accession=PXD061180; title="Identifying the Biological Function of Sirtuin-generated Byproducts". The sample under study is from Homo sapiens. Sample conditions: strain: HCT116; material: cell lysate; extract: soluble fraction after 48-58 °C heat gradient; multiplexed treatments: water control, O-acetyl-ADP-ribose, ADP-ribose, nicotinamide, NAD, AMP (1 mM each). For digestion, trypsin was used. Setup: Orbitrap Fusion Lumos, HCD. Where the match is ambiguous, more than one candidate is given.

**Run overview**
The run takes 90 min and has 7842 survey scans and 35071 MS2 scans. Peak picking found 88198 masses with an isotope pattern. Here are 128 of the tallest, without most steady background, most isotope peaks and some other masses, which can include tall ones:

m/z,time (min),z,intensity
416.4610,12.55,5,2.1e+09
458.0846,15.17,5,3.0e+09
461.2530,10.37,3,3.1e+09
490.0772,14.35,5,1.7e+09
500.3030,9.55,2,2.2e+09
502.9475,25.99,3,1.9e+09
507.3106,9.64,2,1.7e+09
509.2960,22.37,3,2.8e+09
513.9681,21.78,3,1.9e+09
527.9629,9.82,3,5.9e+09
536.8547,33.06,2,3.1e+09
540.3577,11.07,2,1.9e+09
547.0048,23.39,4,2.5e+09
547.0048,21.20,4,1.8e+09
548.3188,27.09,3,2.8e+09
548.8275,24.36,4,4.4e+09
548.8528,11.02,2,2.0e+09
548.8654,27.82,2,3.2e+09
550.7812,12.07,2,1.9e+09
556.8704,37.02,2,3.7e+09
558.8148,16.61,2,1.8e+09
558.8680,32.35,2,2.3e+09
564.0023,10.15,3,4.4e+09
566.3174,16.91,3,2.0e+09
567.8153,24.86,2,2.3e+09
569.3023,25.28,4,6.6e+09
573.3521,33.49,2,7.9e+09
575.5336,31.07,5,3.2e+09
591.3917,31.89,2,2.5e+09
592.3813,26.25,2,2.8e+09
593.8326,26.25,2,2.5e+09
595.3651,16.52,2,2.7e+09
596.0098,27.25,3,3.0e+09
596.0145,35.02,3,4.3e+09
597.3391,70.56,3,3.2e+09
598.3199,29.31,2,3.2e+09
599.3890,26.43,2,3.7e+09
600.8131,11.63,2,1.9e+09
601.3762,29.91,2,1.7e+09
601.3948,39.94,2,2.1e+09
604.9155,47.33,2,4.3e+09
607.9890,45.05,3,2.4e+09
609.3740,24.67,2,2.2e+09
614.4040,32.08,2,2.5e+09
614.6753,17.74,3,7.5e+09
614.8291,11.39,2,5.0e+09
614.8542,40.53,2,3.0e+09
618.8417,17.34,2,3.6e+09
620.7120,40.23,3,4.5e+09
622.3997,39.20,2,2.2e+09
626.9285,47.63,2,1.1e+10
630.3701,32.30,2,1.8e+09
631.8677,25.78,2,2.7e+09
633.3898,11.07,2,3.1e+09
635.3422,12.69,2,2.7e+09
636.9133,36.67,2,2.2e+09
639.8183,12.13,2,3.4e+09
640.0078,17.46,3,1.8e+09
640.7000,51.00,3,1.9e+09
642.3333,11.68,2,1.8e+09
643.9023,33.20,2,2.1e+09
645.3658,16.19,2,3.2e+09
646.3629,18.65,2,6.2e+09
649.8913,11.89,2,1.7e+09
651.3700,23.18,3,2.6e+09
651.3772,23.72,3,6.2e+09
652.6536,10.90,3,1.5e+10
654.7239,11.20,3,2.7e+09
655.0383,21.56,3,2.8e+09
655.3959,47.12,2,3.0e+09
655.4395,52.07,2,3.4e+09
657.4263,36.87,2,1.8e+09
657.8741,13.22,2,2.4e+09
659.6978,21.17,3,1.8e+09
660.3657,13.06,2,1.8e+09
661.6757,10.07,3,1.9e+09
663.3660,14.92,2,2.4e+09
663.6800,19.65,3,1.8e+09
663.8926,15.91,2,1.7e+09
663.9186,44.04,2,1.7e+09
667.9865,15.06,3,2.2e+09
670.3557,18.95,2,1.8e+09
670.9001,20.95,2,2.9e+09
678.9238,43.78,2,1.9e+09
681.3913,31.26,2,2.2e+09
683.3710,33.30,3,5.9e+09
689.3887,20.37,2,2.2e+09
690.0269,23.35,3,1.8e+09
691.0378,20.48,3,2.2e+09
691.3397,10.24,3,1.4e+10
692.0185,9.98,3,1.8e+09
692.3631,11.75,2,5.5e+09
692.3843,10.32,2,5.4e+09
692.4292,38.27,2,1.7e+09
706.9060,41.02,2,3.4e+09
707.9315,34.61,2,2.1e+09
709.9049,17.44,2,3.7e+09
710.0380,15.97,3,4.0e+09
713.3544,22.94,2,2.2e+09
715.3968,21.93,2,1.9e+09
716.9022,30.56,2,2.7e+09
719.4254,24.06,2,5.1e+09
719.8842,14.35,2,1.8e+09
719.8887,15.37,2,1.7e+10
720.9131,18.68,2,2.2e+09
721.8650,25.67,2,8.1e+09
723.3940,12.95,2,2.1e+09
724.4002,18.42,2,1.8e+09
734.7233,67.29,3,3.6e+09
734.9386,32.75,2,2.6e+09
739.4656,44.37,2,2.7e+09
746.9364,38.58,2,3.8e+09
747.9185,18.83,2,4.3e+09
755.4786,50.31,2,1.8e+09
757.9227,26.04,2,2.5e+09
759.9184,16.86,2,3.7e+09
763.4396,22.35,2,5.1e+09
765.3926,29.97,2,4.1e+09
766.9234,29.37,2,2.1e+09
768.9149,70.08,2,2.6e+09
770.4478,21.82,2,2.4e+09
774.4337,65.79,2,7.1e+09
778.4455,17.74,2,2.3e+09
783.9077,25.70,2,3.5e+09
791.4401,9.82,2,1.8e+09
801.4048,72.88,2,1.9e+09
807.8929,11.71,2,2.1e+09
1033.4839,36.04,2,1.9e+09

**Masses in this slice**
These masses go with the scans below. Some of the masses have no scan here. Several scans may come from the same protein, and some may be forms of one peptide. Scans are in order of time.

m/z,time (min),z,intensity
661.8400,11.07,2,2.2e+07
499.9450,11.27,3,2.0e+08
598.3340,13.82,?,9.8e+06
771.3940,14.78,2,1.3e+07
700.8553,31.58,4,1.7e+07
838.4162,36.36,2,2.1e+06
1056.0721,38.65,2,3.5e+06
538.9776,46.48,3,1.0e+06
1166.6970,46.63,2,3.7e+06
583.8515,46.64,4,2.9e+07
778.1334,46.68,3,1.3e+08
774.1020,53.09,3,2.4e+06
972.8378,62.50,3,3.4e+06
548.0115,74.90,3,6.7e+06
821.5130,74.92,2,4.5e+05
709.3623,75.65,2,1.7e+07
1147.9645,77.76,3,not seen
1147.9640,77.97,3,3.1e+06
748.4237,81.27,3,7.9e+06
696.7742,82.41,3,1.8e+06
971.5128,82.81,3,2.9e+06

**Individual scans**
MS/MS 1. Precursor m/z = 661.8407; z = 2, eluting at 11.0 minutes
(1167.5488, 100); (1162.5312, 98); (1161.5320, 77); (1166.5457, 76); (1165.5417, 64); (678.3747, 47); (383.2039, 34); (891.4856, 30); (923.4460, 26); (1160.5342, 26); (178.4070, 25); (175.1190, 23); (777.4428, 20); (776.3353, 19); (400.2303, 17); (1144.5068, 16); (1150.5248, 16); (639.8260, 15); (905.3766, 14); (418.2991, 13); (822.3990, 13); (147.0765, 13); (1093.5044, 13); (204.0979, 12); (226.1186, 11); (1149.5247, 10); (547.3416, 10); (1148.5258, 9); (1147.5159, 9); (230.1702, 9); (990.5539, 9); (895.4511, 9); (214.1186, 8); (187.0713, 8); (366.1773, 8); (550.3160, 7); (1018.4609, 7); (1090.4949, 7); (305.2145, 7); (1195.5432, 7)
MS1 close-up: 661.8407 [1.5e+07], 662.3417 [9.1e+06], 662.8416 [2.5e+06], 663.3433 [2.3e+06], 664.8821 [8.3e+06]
Best match: [TMTpro]-ASSQVNVEGQ (0.90)
Source protein: Regulator of G-protein signaling 10 (RGS10, O43665)
What each peak is: b4 678.37; b6 891.49; b5 777.44; y1 147.08; y2 204.10; b7 990.55; y2-NH3 187.07; b3 550.32; intact tag 305.21
Probably mixed in: [TMTpro]-LEDC[Carbamidomethyl]TPQR (2+, m/z 661.84): y1 175.12; y3 400.23; b2 547.34; y6 776.34; b4 822.40; y7 905.38; b5 923.45

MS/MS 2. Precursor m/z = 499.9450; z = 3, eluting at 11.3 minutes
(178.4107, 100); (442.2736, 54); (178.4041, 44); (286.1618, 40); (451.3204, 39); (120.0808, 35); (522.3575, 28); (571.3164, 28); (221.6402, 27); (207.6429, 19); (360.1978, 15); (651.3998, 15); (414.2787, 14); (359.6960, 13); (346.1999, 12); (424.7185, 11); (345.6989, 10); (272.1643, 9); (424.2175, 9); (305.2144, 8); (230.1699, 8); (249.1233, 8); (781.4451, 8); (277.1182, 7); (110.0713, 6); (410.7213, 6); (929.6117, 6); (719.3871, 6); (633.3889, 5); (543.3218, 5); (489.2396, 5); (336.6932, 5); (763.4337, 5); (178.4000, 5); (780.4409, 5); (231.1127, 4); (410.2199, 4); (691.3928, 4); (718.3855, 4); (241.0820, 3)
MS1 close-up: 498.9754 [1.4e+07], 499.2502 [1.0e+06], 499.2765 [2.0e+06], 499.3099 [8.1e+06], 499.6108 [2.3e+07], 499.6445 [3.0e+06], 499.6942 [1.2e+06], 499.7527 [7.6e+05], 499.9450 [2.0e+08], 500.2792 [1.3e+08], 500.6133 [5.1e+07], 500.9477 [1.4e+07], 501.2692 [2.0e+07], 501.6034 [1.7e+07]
Best match: [TMTpro]-HEFEEAK[TMTpro] (0.99)
Source protein: Mannosyl-oligosaccharide 1,2-alpha-mannosidase IA (MAN1A1, P33908)
What each peak is: b1 442.27; b2++ 286.16; y1 451.32; Imm-F 120.08; y2 522.36; b2 571.32; b1++ 221.64; y3 651.40; a1 414.28; b3++ 359.70; b4++ 424.22; intact tag 305.21; int(EF-CO) 249.12; int(EF) 277.12; Imm-H 110.07; y3-H2O 633.39; a2 543.32; y4 780.44; b3 718.39

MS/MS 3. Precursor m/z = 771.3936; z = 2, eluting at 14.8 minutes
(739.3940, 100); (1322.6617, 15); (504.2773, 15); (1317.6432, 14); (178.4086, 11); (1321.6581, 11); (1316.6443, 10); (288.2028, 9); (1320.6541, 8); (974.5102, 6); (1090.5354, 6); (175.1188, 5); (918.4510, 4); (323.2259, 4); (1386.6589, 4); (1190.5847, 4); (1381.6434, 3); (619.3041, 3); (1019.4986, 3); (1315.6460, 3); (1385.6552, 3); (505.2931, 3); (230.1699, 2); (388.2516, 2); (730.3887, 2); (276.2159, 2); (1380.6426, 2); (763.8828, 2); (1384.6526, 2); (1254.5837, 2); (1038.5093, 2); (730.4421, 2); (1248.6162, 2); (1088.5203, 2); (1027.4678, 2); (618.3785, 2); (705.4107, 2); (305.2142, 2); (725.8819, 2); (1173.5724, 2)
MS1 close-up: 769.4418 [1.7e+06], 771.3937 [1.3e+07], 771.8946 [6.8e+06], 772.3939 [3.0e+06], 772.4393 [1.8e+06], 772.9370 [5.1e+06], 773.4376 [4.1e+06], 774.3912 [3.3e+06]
Best match: [TMTpro]-M[Oxidation]ATGIEDSELR (0.99)
Source protein: Cullin-4A (CUL4A, Q13619)
What each peak is: precursor-CH4SO++ 739.39; y4 504.28; y2 288.20; b7-CH4SO 974.51; y10 1090.54; y1 175.12; y8 918.45; b9-CH4SO 1190.58; y5 619.30; y9 1019.50; b9 1254.58; b7 1038.51; b5-CH4SO 730.44; intact tag 305.21

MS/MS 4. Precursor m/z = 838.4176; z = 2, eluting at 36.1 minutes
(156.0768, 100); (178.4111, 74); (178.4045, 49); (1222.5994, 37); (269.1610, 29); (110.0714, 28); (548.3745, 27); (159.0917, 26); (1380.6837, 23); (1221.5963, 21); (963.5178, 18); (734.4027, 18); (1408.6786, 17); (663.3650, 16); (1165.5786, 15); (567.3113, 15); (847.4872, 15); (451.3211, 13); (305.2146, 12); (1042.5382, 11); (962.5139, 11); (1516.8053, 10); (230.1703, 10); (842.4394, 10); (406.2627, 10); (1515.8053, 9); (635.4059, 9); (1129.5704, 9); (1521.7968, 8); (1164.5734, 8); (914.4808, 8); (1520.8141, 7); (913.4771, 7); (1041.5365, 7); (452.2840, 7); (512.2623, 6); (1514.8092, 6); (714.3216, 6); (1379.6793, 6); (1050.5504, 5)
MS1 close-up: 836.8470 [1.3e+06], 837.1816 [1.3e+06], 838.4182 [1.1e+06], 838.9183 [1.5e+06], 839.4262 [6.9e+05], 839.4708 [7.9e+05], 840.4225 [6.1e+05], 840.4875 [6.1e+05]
Best match: [TMTpro]-TQEALDSDGWLH (0.99)
Source protein: Long-chain-fatty-acid--CoA ligase 5 (ACSL5, Q9ULC5)
What each peak is: y1 156.08; y2 269.16; Imm-H 110.07; Imm-W 159.09; b9 1221.60; b4 734.40; b3 663.37; b5 847.49; intact tag 305.21; b6 962.51; b1 406.26; b8 1164.57; y4 512.26; y6 714.32

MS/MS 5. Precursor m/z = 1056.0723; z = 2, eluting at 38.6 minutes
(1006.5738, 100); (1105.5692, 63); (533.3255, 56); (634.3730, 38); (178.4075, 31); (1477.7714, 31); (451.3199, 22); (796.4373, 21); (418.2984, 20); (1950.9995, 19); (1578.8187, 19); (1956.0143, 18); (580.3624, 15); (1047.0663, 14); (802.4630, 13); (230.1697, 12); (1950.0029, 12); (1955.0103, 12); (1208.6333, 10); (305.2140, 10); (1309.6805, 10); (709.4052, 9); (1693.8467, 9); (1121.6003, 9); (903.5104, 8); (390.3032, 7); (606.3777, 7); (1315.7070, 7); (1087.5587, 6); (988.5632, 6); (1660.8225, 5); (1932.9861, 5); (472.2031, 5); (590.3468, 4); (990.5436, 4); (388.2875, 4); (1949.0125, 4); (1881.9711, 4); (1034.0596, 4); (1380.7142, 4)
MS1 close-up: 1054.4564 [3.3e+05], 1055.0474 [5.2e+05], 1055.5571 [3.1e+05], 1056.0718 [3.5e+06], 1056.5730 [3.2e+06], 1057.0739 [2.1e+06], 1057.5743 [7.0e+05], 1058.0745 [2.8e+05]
Best match: [TMTpro]-LDTPATSDPLSEEK[TMTpro] (0.99)
Source protein: E3 ubiquitin-protein ligase RNF10 (RNF10, Q8N5U6)
What each peak is: y6 1006.57; b8 1105.57; b2 533.33; b3 634.37; y11 1477.77; y1 451.32; y4 796.44; b1 418.30; y12 1578.82; y2 580.36; precursor-H2O++ 1047.07; b5 802.46; y8 1208.63; intact tag 305.21; y9 1309.68; y3 709.41; y13 1693.85; y7 1121.60; b6 903.51; a1 390.30; a3 606.38; b10 1315.71; b8-H2O 1087.56; y6-H2O 988.56; b13 1660.82; int(PATSD) 472.20; b7 990.54; y10 1380.71

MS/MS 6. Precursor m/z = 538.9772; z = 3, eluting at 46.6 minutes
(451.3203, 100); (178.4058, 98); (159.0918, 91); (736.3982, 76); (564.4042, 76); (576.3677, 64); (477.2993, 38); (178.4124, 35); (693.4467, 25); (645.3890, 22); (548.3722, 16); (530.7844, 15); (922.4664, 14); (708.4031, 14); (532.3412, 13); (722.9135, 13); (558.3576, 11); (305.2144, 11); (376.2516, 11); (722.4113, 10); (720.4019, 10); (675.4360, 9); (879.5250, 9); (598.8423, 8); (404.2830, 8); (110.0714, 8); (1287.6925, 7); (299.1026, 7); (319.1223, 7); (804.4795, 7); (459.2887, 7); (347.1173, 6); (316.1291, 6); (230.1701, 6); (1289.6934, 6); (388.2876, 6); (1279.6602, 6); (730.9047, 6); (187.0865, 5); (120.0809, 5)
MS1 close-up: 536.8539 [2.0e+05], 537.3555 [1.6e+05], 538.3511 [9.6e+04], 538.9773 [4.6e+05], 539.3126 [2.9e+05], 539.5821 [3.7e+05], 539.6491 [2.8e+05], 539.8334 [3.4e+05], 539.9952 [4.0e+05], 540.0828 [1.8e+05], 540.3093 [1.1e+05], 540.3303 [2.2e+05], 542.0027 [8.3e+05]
Best match: [TMTpro]-ATVC[Carbamidomethyl]WELK[TMTpro] (0.99)
Source protein: Elongator complex protein 6 (ELP6, Q0PNE2)
What each peak is: y1 451.32; Imm-W 159.09; b4 736.40; y2 564.40; b3 576.37; b2 477.30; y3 693.45; a3 548.37; a4 708.40; b3-H2O 558.36; intact tag 305.21; b1 376.25; y3-H2O 675.44; y4 879.53; int(C[Carbamidomethyl]W-CO) 319.12; b2-H2O 459.29; int(C[Carbamidomethyl]W) 347.12; int(WE) 316.13

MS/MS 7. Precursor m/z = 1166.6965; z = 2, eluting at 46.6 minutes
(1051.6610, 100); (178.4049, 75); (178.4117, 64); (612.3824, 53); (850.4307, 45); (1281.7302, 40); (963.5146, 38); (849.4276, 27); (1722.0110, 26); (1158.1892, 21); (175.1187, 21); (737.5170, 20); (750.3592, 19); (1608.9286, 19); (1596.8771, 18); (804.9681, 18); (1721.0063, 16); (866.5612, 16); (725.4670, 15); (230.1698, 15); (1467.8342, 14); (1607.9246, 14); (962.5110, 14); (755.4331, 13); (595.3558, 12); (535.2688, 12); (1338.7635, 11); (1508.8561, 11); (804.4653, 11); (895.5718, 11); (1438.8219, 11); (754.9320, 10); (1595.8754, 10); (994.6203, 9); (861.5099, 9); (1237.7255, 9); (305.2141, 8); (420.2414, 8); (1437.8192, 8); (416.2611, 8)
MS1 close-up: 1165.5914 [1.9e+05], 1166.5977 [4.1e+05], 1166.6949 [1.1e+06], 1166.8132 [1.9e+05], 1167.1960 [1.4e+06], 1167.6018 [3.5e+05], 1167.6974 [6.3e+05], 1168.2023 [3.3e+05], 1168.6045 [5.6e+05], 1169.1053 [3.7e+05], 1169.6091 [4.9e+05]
Best match: [TMTpro]-K[TMTpro]EQTADGVAVIPVLQR (0.99)
Source protein: ADP-sugar pyrophosphatase (NUDT5, Q9UKK9)
What each peak is: y10 1051.66; y5 612.38; b6 1281.73; b11 isotope 1722.01; precursor-NH3++ 1158.19; y1 175.12; b1 737.52; b10 isotope 1608.93; y15 isotope 1596.88; b10++ isotope 804.97; b11 1721.01; b2 866.56; y6 725.47; b10 1607.92; b9++ isotope 755.43; y5-NH3 595.36; b9 1508.86; b10++ 804.47; y8 895.57; b8 isotope 1438.82; b9++ 754.93; y15 1595.88; b3 994.62; y12 1237.73; intact tag 305.21; b8 1437.82; y3 416.26

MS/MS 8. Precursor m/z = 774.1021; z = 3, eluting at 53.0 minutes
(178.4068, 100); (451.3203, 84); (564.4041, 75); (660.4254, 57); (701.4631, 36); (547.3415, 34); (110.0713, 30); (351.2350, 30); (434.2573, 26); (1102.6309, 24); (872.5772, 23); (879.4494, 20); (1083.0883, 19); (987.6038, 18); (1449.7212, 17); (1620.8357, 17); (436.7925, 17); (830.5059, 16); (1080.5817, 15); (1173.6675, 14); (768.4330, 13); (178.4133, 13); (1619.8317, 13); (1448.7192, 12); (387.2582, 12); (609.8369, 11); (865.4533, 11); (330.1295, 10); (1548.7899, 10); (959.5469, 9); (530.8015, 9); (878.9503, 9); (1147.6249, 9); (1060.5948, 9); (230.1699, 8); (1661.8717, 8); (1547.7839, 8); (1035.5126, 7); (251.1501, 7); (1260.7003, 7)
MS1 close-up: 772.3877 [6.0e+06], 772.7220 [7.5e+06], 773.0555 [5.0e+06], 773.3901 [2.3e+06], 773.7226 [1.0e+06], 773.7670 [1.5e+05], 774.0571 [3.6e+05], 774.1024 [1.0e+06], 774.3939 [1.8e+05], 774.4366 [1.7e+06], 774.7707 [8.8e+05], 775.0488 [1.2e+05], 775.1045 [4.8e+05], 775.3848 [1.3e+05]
Best match: [TMTpro]-EIILVDDASTEEHLK[TMTpro] (0.99)
Source protein: Polypeptide N-acetylgalactosaminyltransferase 6 (GALNT6, Q8NCL4)
What each peak is: y1 451.32; y2 564.40; b3 660.43; y3 701.46; b2 547.34; Imm-H 110.07; y3++ 351.24; b1 434.26; b7 1102.63; b5 872.58; b6 987.60; y10 isotope 1449.72; b12 isotope 1620.84; y4 830.51; b8 1173.67; precursor-NH3+++ 768.43; b12 1619.83; y10 1448.72; y8++ 609.84; int(VDD) 330.13; y11 isotope 1548.79; y5 959.55; y6++ 530.80; b13++ 878.95; y7 1147.62; y6 1060.59; y11 1547.78; int(HL) 251.15; b9 1260.70

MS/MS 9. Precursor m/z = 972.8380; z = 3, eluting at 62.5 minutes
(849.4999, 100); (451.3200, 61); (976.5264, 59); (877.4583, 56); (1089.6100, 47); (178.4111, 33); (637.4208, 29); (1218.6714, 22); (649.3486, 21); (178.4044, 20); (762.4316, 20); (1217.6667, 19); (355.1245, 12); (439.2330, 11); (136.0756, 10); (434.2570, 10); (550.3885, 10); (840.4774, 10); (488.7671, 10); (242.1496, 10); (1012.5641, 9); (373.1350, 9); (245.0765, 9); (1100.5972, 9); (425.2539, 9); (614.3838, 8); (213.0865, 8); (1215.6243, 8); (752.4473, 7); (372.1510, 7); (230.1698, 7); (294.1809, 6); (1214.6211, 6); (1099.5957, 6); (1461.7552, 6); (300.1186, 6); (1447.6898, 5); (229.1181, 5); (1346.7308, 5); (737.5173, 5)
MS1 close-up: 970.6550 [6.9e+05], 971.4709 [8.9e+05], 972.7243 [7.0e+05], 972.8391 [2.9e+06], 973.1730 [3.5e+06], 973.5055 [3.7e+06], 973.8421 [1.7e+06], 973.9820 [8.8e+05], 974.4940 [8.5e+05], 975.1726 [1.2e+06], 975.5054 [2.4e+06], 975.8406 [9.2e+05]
Best match: [TMTpro]-ESQIDVLQQDELDSYPDSVK[TMTpro] (0.99)
Source protein: Nectin-3 (NECTIN3, Q9NQS3)
What each peak is: y5 849.50; y1 451.32; b6 976.53; b5 877.46; b7 1089.61; y3 637.42; b8 isotope 1218.67; b3 649.35; b4 762.43; b8 1217.67; int(QDE-H2O) 355.12; Imm-Y 136.08; b1 434.26; y2 550.39; int(QI) 242.15; y6 1012.56; int(QDE) 373.14; int(DE) 245.08; y5++ 425.25; int(PD) 213.09; y8 isotope 1215.62; y4 752.45; int(QQD) 372.15; y8 1214.62; y7 1099.60; int(PDS) 300.12; int(ID) 229.12

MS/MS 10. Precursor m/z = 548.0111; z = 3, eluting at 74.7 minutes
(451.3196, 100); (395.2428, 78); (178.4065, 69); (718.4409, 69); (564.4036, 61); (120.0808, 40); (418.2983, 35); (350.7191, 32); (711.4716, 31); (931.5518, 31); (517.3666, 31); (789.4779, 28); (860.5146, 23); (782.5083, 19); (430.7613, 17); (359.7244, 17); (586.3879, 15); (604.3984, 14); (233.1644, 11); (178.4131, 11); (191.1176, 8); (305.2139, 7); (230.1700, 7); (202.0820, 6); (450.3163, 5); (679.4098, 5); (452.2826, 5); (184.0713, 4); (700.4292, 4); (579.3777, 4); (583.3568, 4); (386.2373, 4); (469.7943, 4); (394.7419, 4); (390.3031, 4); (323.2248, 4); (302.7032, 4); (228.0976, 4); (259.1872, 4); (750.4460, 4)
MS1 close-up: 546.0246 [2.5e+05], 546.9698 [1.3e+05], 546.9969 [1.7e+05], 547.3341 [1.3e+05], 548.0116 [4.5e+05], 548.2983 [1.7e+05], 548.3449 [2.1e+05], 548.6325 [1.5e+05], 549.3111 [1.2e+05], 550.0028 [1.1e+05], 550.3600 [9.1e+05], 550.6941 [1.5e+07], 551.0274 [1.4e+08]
Best match: [TMTpro]-IVSNAAAFLK[TMTpro] (0.99)
Source protein: Long-chain-fatty-acid--CoA ligase 5 (ACSL5, Q9ULC5)
What each peak is: y1 451.32; b4 718.44; y2 564.40; Imm-F 120.08; b1 418.30; y3 711.47; b7 931.55; b2 517.37; b5 789.48; b6 860.51; y4 782.51; b3-H2O 586.39; b3 604.40; intact tag 305.21; int(SN) 202.08; int(SN-H2O) 184.07; b4-H2O 700.43; a1 390.30

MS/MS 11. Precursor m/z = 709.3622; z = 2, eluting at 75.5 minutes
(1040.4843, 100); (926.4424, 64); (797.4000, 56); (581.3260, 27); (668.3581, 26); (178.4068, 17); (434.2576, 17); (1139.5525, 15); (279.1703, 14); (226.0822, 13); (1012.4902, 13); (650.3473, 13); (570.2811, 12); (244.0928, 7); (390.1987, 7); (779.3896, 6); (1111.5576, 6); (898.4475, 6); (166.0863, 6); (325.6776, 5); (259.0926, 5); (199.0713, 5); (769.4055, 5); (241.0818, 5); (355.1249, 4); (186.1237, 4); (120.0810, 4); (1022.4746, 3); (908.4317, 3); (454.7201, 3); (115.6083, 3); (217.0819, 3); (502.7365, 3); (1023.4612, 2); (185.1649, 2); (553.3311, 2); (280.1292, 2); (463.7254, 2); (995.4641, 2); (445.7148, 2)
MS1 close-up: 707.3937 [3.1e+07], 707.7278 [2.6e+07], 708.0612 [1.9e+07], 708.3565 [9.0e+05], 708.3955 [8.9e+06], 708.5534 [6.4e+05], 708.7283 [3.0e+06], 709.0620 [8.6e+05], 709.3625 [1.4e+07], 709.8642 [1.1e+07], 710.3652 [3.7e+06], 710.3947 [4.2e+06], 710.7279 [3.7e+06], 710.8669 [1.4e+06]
Best match: [TMTpro]-EFSEENVLF (0.99)
Source protein: Regulator of G-protein signaling 10 (RGS10, O43665)
What each peak is: b6 1040.48; b5 926.44; b4 797.40; b2 581.33; b3 668.36; b1 434.26; b7 1139.55; y2 279.17; int(EN-H2O) 226.08; a6 1012.49; b3-H2O 650.35; int(EN) 244.09; b4-H2O 779.39; a7 1111.56; a5 898.45; y1 166.09; int(EE) 259.09; int(SE-H2O) 199.07; a4 769.41; int(EE-H2O) 241.08; Imm-F 120.08; b6-H2O 1022.47; b5-H2O 908.43; int(SE) 217.08; b6-NH3 1023.46; a2 553.33

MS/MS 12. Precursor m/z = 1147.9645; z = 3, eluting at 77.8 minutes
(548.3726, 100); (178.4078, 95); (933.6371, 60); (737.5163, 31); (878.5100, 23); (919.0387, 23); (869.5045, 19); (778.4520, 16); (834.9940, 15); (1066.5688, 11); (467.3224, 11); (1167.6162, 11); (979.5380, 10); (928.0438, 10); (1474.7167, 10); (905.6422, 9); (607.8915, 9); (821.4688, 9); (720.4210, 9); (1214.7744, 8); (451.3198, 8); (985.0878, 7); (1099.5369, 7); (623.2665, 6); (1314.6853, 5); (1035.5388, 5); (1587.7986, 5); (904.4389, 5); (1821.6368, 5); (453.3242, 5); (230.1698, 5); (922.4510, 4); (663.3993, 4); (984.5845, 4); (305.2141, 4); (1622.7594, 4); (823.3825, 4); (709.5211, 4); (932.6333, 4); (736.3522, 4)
Best match: [TMTpro]-K[TMTpro]PVPPSPEDLSVIC[Carbamidomethyl]FTSGTTGDPK[TMTpro] (0.99)
Source protein: Long-chain-fatty-acid--CoA ligase 5 (ACSL5, Q9ULC5)
What each peak is: y2 548.37; b3 933.64; b1 737.52; b11++ 878.51; b12-H2O++ 919.04; b11-H2O++ 869.50; b9++ 778.45; b10++ 834.99; y8 1066.57; b3++ 467.32; y9 1167.62; y7 979.54; b12++ 928.04; y11 1474.72; a3 905.64; b6++ 607.89; y5 821.47; y4 720.42; b6 1214.77; y1 451.32; b13++ isotope 985.09; int(PPSPED) 623.27; y10 1314.69; y12 1587.80; y3 663.40; b13++ 984.58; intact tag 305.21; a1 709.52

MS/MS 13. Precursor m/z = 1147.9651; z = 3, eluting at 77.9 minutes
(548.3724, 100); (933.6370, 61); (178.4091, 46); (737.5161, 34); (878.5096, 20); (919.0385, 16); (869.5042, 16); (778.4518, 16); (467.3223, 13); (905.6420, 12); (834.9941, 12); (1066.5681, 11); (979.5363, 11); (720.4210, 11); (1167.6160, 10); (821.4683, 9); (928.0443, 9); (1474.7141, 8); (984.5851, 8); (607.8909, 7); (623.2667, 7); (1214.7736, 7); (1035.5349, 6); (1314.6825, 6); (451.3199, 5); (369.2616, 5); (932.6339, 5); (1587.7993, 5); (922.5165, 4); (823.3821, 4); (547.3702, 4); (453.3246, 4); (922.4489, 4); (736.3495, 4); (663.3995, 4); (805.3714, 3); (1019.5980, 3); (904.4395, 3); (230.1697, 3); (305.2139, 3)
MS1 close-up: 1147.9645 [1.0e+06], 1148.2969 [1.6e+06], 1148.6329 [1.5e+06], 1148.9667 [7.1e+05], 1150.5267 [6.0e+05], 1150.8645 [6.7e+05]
The same precursor as scan 12 and at about the same time. The peaks in common include that scan's y4, y5, y7, y8, y9, y10, y11 and y12.
Best match: [TMTpro]-K[TMTpro]PVPPSPEDLSVIC[Carbamidomethyl]FTSGTTGDPK[TMTpro] (0.99)
Source protein: Long-chain-fatty-acid--CoA ligase 5 (ACSL5, Q9ULC5)
What each peak is: y2 548.37; b3 933.64; b1 737.52; b11++ 878.51; b12-H2O++ 919.04; b11-H2O++ 869.50; b9++ 778.45; b3++ 467.32; a3 905.64; b10++ 834.99; y8 1066.57; y7 979.54; y4 720.42; y9 1167.62; y5 821.47; b12++ 928.04; y11 1474.71; b13++ 984.59; b6++ 607.89; int(PPSPED) 623.27; b6 1214.77; y10 1314.68; y1 451.32; b1++ 369.26; y12 1587.80; y6 922.52; y3 663.40; intact tag 305.21

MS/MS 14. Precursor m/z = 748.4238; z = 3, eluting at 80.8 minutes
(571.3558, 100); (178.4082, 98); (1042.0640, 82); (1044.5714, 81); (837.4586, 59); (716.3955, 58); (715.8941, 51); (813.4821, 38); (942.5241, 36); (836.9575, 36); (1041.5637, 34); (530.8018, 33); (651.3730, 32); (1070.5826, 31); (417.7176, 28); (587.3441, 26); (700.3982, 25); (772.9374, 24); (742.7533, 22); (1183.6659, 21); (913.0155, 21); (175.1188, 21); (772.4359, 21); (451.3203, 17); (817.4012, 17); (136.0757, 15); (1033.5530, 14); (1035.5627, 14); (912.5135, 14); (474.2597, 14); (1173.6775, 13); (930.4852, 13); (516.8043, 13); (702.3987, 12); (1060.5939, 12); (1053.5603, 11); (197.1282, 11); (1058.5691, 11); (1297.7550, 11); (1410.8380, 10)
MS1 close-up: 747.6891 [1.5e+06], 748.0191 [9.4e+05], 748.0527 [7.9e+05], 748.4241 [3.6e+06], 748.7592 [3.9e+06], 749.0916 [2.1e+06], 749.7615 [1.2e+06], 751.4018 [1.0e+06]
Best match: [TMTpro]-DREEILLQELEPVISR (0.99)
Source protein: Torsin-2A (TOR2A, Q5JU69)
What each peak is: y5 571.36; b11++ isotope 837.46; b9++ isotope 716.40; b9++ 715.89; y7 813.48; y8 942.52; b11++ 836.96; b6++ 530.80; b8++ 651.37; y9 1070.58; b4++ 417.72; b7++ 587.34; y6 700.40; b10++ isotope 772.94; precursor-NH3+++ 742.75; y10 1183.67; y15++ isotope 913.02; y1 175.12; b10++ 772.44; b4-NH3 817.40; y15++ 912.51; b5++ 474.26; b7 1173.68; b5-NH3 930.49; b6 1060.59; y9-NH3 1053.56; int(PV) 197.13

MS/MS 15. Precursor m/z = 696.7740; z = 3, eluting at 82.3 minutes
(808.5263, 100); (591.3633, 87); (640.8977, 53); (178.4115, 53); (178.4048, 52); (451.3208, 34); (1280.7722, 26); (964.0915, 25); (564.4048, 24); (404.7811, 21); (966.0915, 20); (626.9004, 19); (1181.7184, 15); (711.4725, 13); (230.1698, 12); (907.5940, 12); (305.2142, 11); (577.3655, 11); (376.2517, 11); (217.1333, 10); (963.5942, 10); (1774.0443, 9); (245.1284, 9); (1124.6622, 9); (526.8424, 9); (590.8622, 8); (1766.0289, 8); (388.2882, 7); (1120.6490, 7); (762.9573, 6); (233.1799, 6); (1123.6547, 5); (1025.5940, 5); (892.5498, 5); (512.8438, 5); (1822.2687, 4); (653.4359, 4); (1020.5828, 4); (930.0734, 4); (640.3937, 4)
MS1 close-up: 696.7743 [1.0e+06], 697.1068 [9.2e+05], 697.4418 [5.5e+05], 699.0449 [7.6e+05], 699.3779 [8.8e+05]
Best match: [TMTpro]-AK[TMTpro]PFEVPFLK[TMTpro] (0.99)
Source protein: ADP-sugar pyrophosphatase (NUDT5, Q9UKK9)
What each peak is: y4 808.53; b5++ 591.36; b6++ 640.90; y1 451.32; y2 564.40; b2++ 404.78; b5 1181.72; y3 711.47; y5 907.59; intact tag 305.21; b1 376.25; int(PF-CO) 217.13; int(PF) 245.13; b4++ 526.84; b8++ 762.96

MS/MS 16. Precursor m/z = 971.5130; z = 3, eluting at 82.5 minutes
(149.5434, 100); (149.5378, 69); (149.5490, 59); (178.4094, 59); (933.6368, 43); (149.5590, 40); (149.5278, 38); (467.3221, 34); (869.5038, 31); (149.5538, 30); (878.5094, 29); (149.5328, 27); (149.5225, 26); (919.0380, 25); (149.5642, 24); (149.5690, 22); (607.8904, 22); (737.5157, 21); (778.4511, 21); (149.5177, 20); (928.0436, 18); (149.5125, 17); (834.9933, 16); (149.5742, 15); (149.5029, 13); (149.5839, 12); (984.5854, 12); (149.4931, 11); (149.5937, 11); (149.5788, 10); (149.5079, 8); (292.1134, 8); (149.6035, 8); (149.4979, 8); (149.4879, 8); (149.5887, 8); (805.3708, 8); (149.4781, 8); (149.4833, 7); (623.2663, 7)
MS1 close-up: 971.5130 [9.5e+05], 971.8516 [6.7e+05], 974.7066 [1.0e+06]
Relative to scan 12, the neutral mass is about 529.35 Da lighter. Recurring here: scan 12's b3, b3++, b6++, b9++, b10++, b11++, b12++ and b13++. Moved by the same mass: scan 12's y5 to 292.11 (y3 here).
Best match: [TMTpro]-K[TMTpro]PVPPSPEDLSVIC[Carbamidomethyl]FTSGTTGD (0.90)
Source protein: Long-chain-fatty-acid--CoA ligase 5 (ACSL5, Q9ULC5)
What each peak is: b3 933.64; b3++ 467.32; b11-H2O++ 869.50; b11++ 878.51; b12-H2O++ 919.04; b6++ 607.89; b1 737.52; b9++ 778.45; b12++ 928.04; b10++ 834.99; b13++ 984.59; y3 292.11; int(PPSPED) 623.27

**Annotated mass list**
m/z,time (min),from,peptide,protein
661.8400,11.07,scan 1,[TMTpro]-ASSQVNVEGQ,RGS10
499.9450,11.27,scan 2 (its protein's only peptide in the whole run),[TMTpro]-HEFEEAK[TMTpro],MAN1A1 (rests on one peptide)
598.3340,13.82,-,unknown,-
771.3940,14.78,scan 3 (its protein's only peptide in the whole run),[TMTpro]-M[Oxidation]ATGIEDSELR,CUL4A (rests on one peptide)
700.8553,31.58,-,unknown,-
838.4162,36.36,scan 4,[TMTpro]-TQEALDSDGWLH,ACSL5
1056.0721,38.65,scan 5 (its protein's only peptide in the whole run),[TMTpro]-LDTPATSDPLSEEK[TMTpro],RNF10 (rests on one peptide)
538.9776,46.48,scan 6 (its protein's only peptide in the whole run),[TMTpro]-ATVC[Carbamidomethyl]WELK[TMTpro],ELP6 (rests on one peptide)
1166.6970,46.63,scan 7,[TMTpro]-K[TMTpro]EQTADGVAVIPVLQR,NUDT5
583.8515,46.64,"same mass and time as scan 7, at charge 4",[TMTpro]-K[TMTpro]EQTADGVAVIPVLQR,NUDT5
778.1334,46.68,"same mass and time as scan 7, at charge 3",[TMTpro]-K[TMTpro]EQTADGVAVIPVLQR,NUDT5
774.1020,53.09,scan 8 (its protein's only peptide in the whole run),[TMTpro]-EIILVDDASTEEHLK[TMTpro],GALNT6 (rests on one peptide)
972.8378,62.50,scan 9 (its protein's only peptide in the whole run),[TMTpro]-ESQIDVLQQDELDSYPDSVK[TMTpro],NECTIN3 (rests on one peptide)
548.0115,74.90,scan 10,[TMTpro]-IVSNAAAFLK[TMTpro],ACSL5
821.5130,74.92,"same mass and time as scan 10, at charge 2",[TMTpro]-IVSNAAAFLK[TMTpro],ACSL5
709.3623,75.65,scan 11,[TMTpro]-EFSEENVLF,RGS10
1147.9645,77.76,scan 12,[TMTpro]-K[TMTpro]PVPPSPEDLSVIC[Carbamidomethyl]FTSGTTGDPK[TMTpro],ACSL5
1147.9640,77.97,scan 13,[TMTpro]-K[TMTpro]PVPPSPEDLSVIC[Carbamidomethyl]FTSGTTGDPK[TMTpro],ACSL5
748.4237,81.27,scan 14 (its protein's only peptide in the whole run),[TMTpro]-DREEILLQELEPVISR,TOR2A (rests on one peptide)
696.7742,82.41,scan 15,[TMTpro]-AK[TMTpro]PFEVPFLK[TMTpro],NUDT5
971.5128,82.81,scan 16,[TMTpro]-K[TMTpro]PVPPSPEDLSVIC[Carbamidomethyl]FTSGTTGD,ACSL5

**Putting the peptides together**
- Scans 1 and 11: 2 peptides of Regulator of G-protein signaling 10 (RGS10, O43665). These scans cover residues 62-70 and 102-111 of its 181 residues.
- Scans 4, 10, 12, 13 and 16: 4 peptides of Long-chain-fatty-acid--CoA ligase 5 (ACSL5, Q9ULC5). These scans cover residues 246-269, 278-287 and 511-522 of its 683 residues.
- Scans 7 and 15: 2 peptides of ADP-sugar pyrophosphatase (NUDT5, Q9UKK9). These scans cover residues 55-70 and 209-218 of its 219 residues.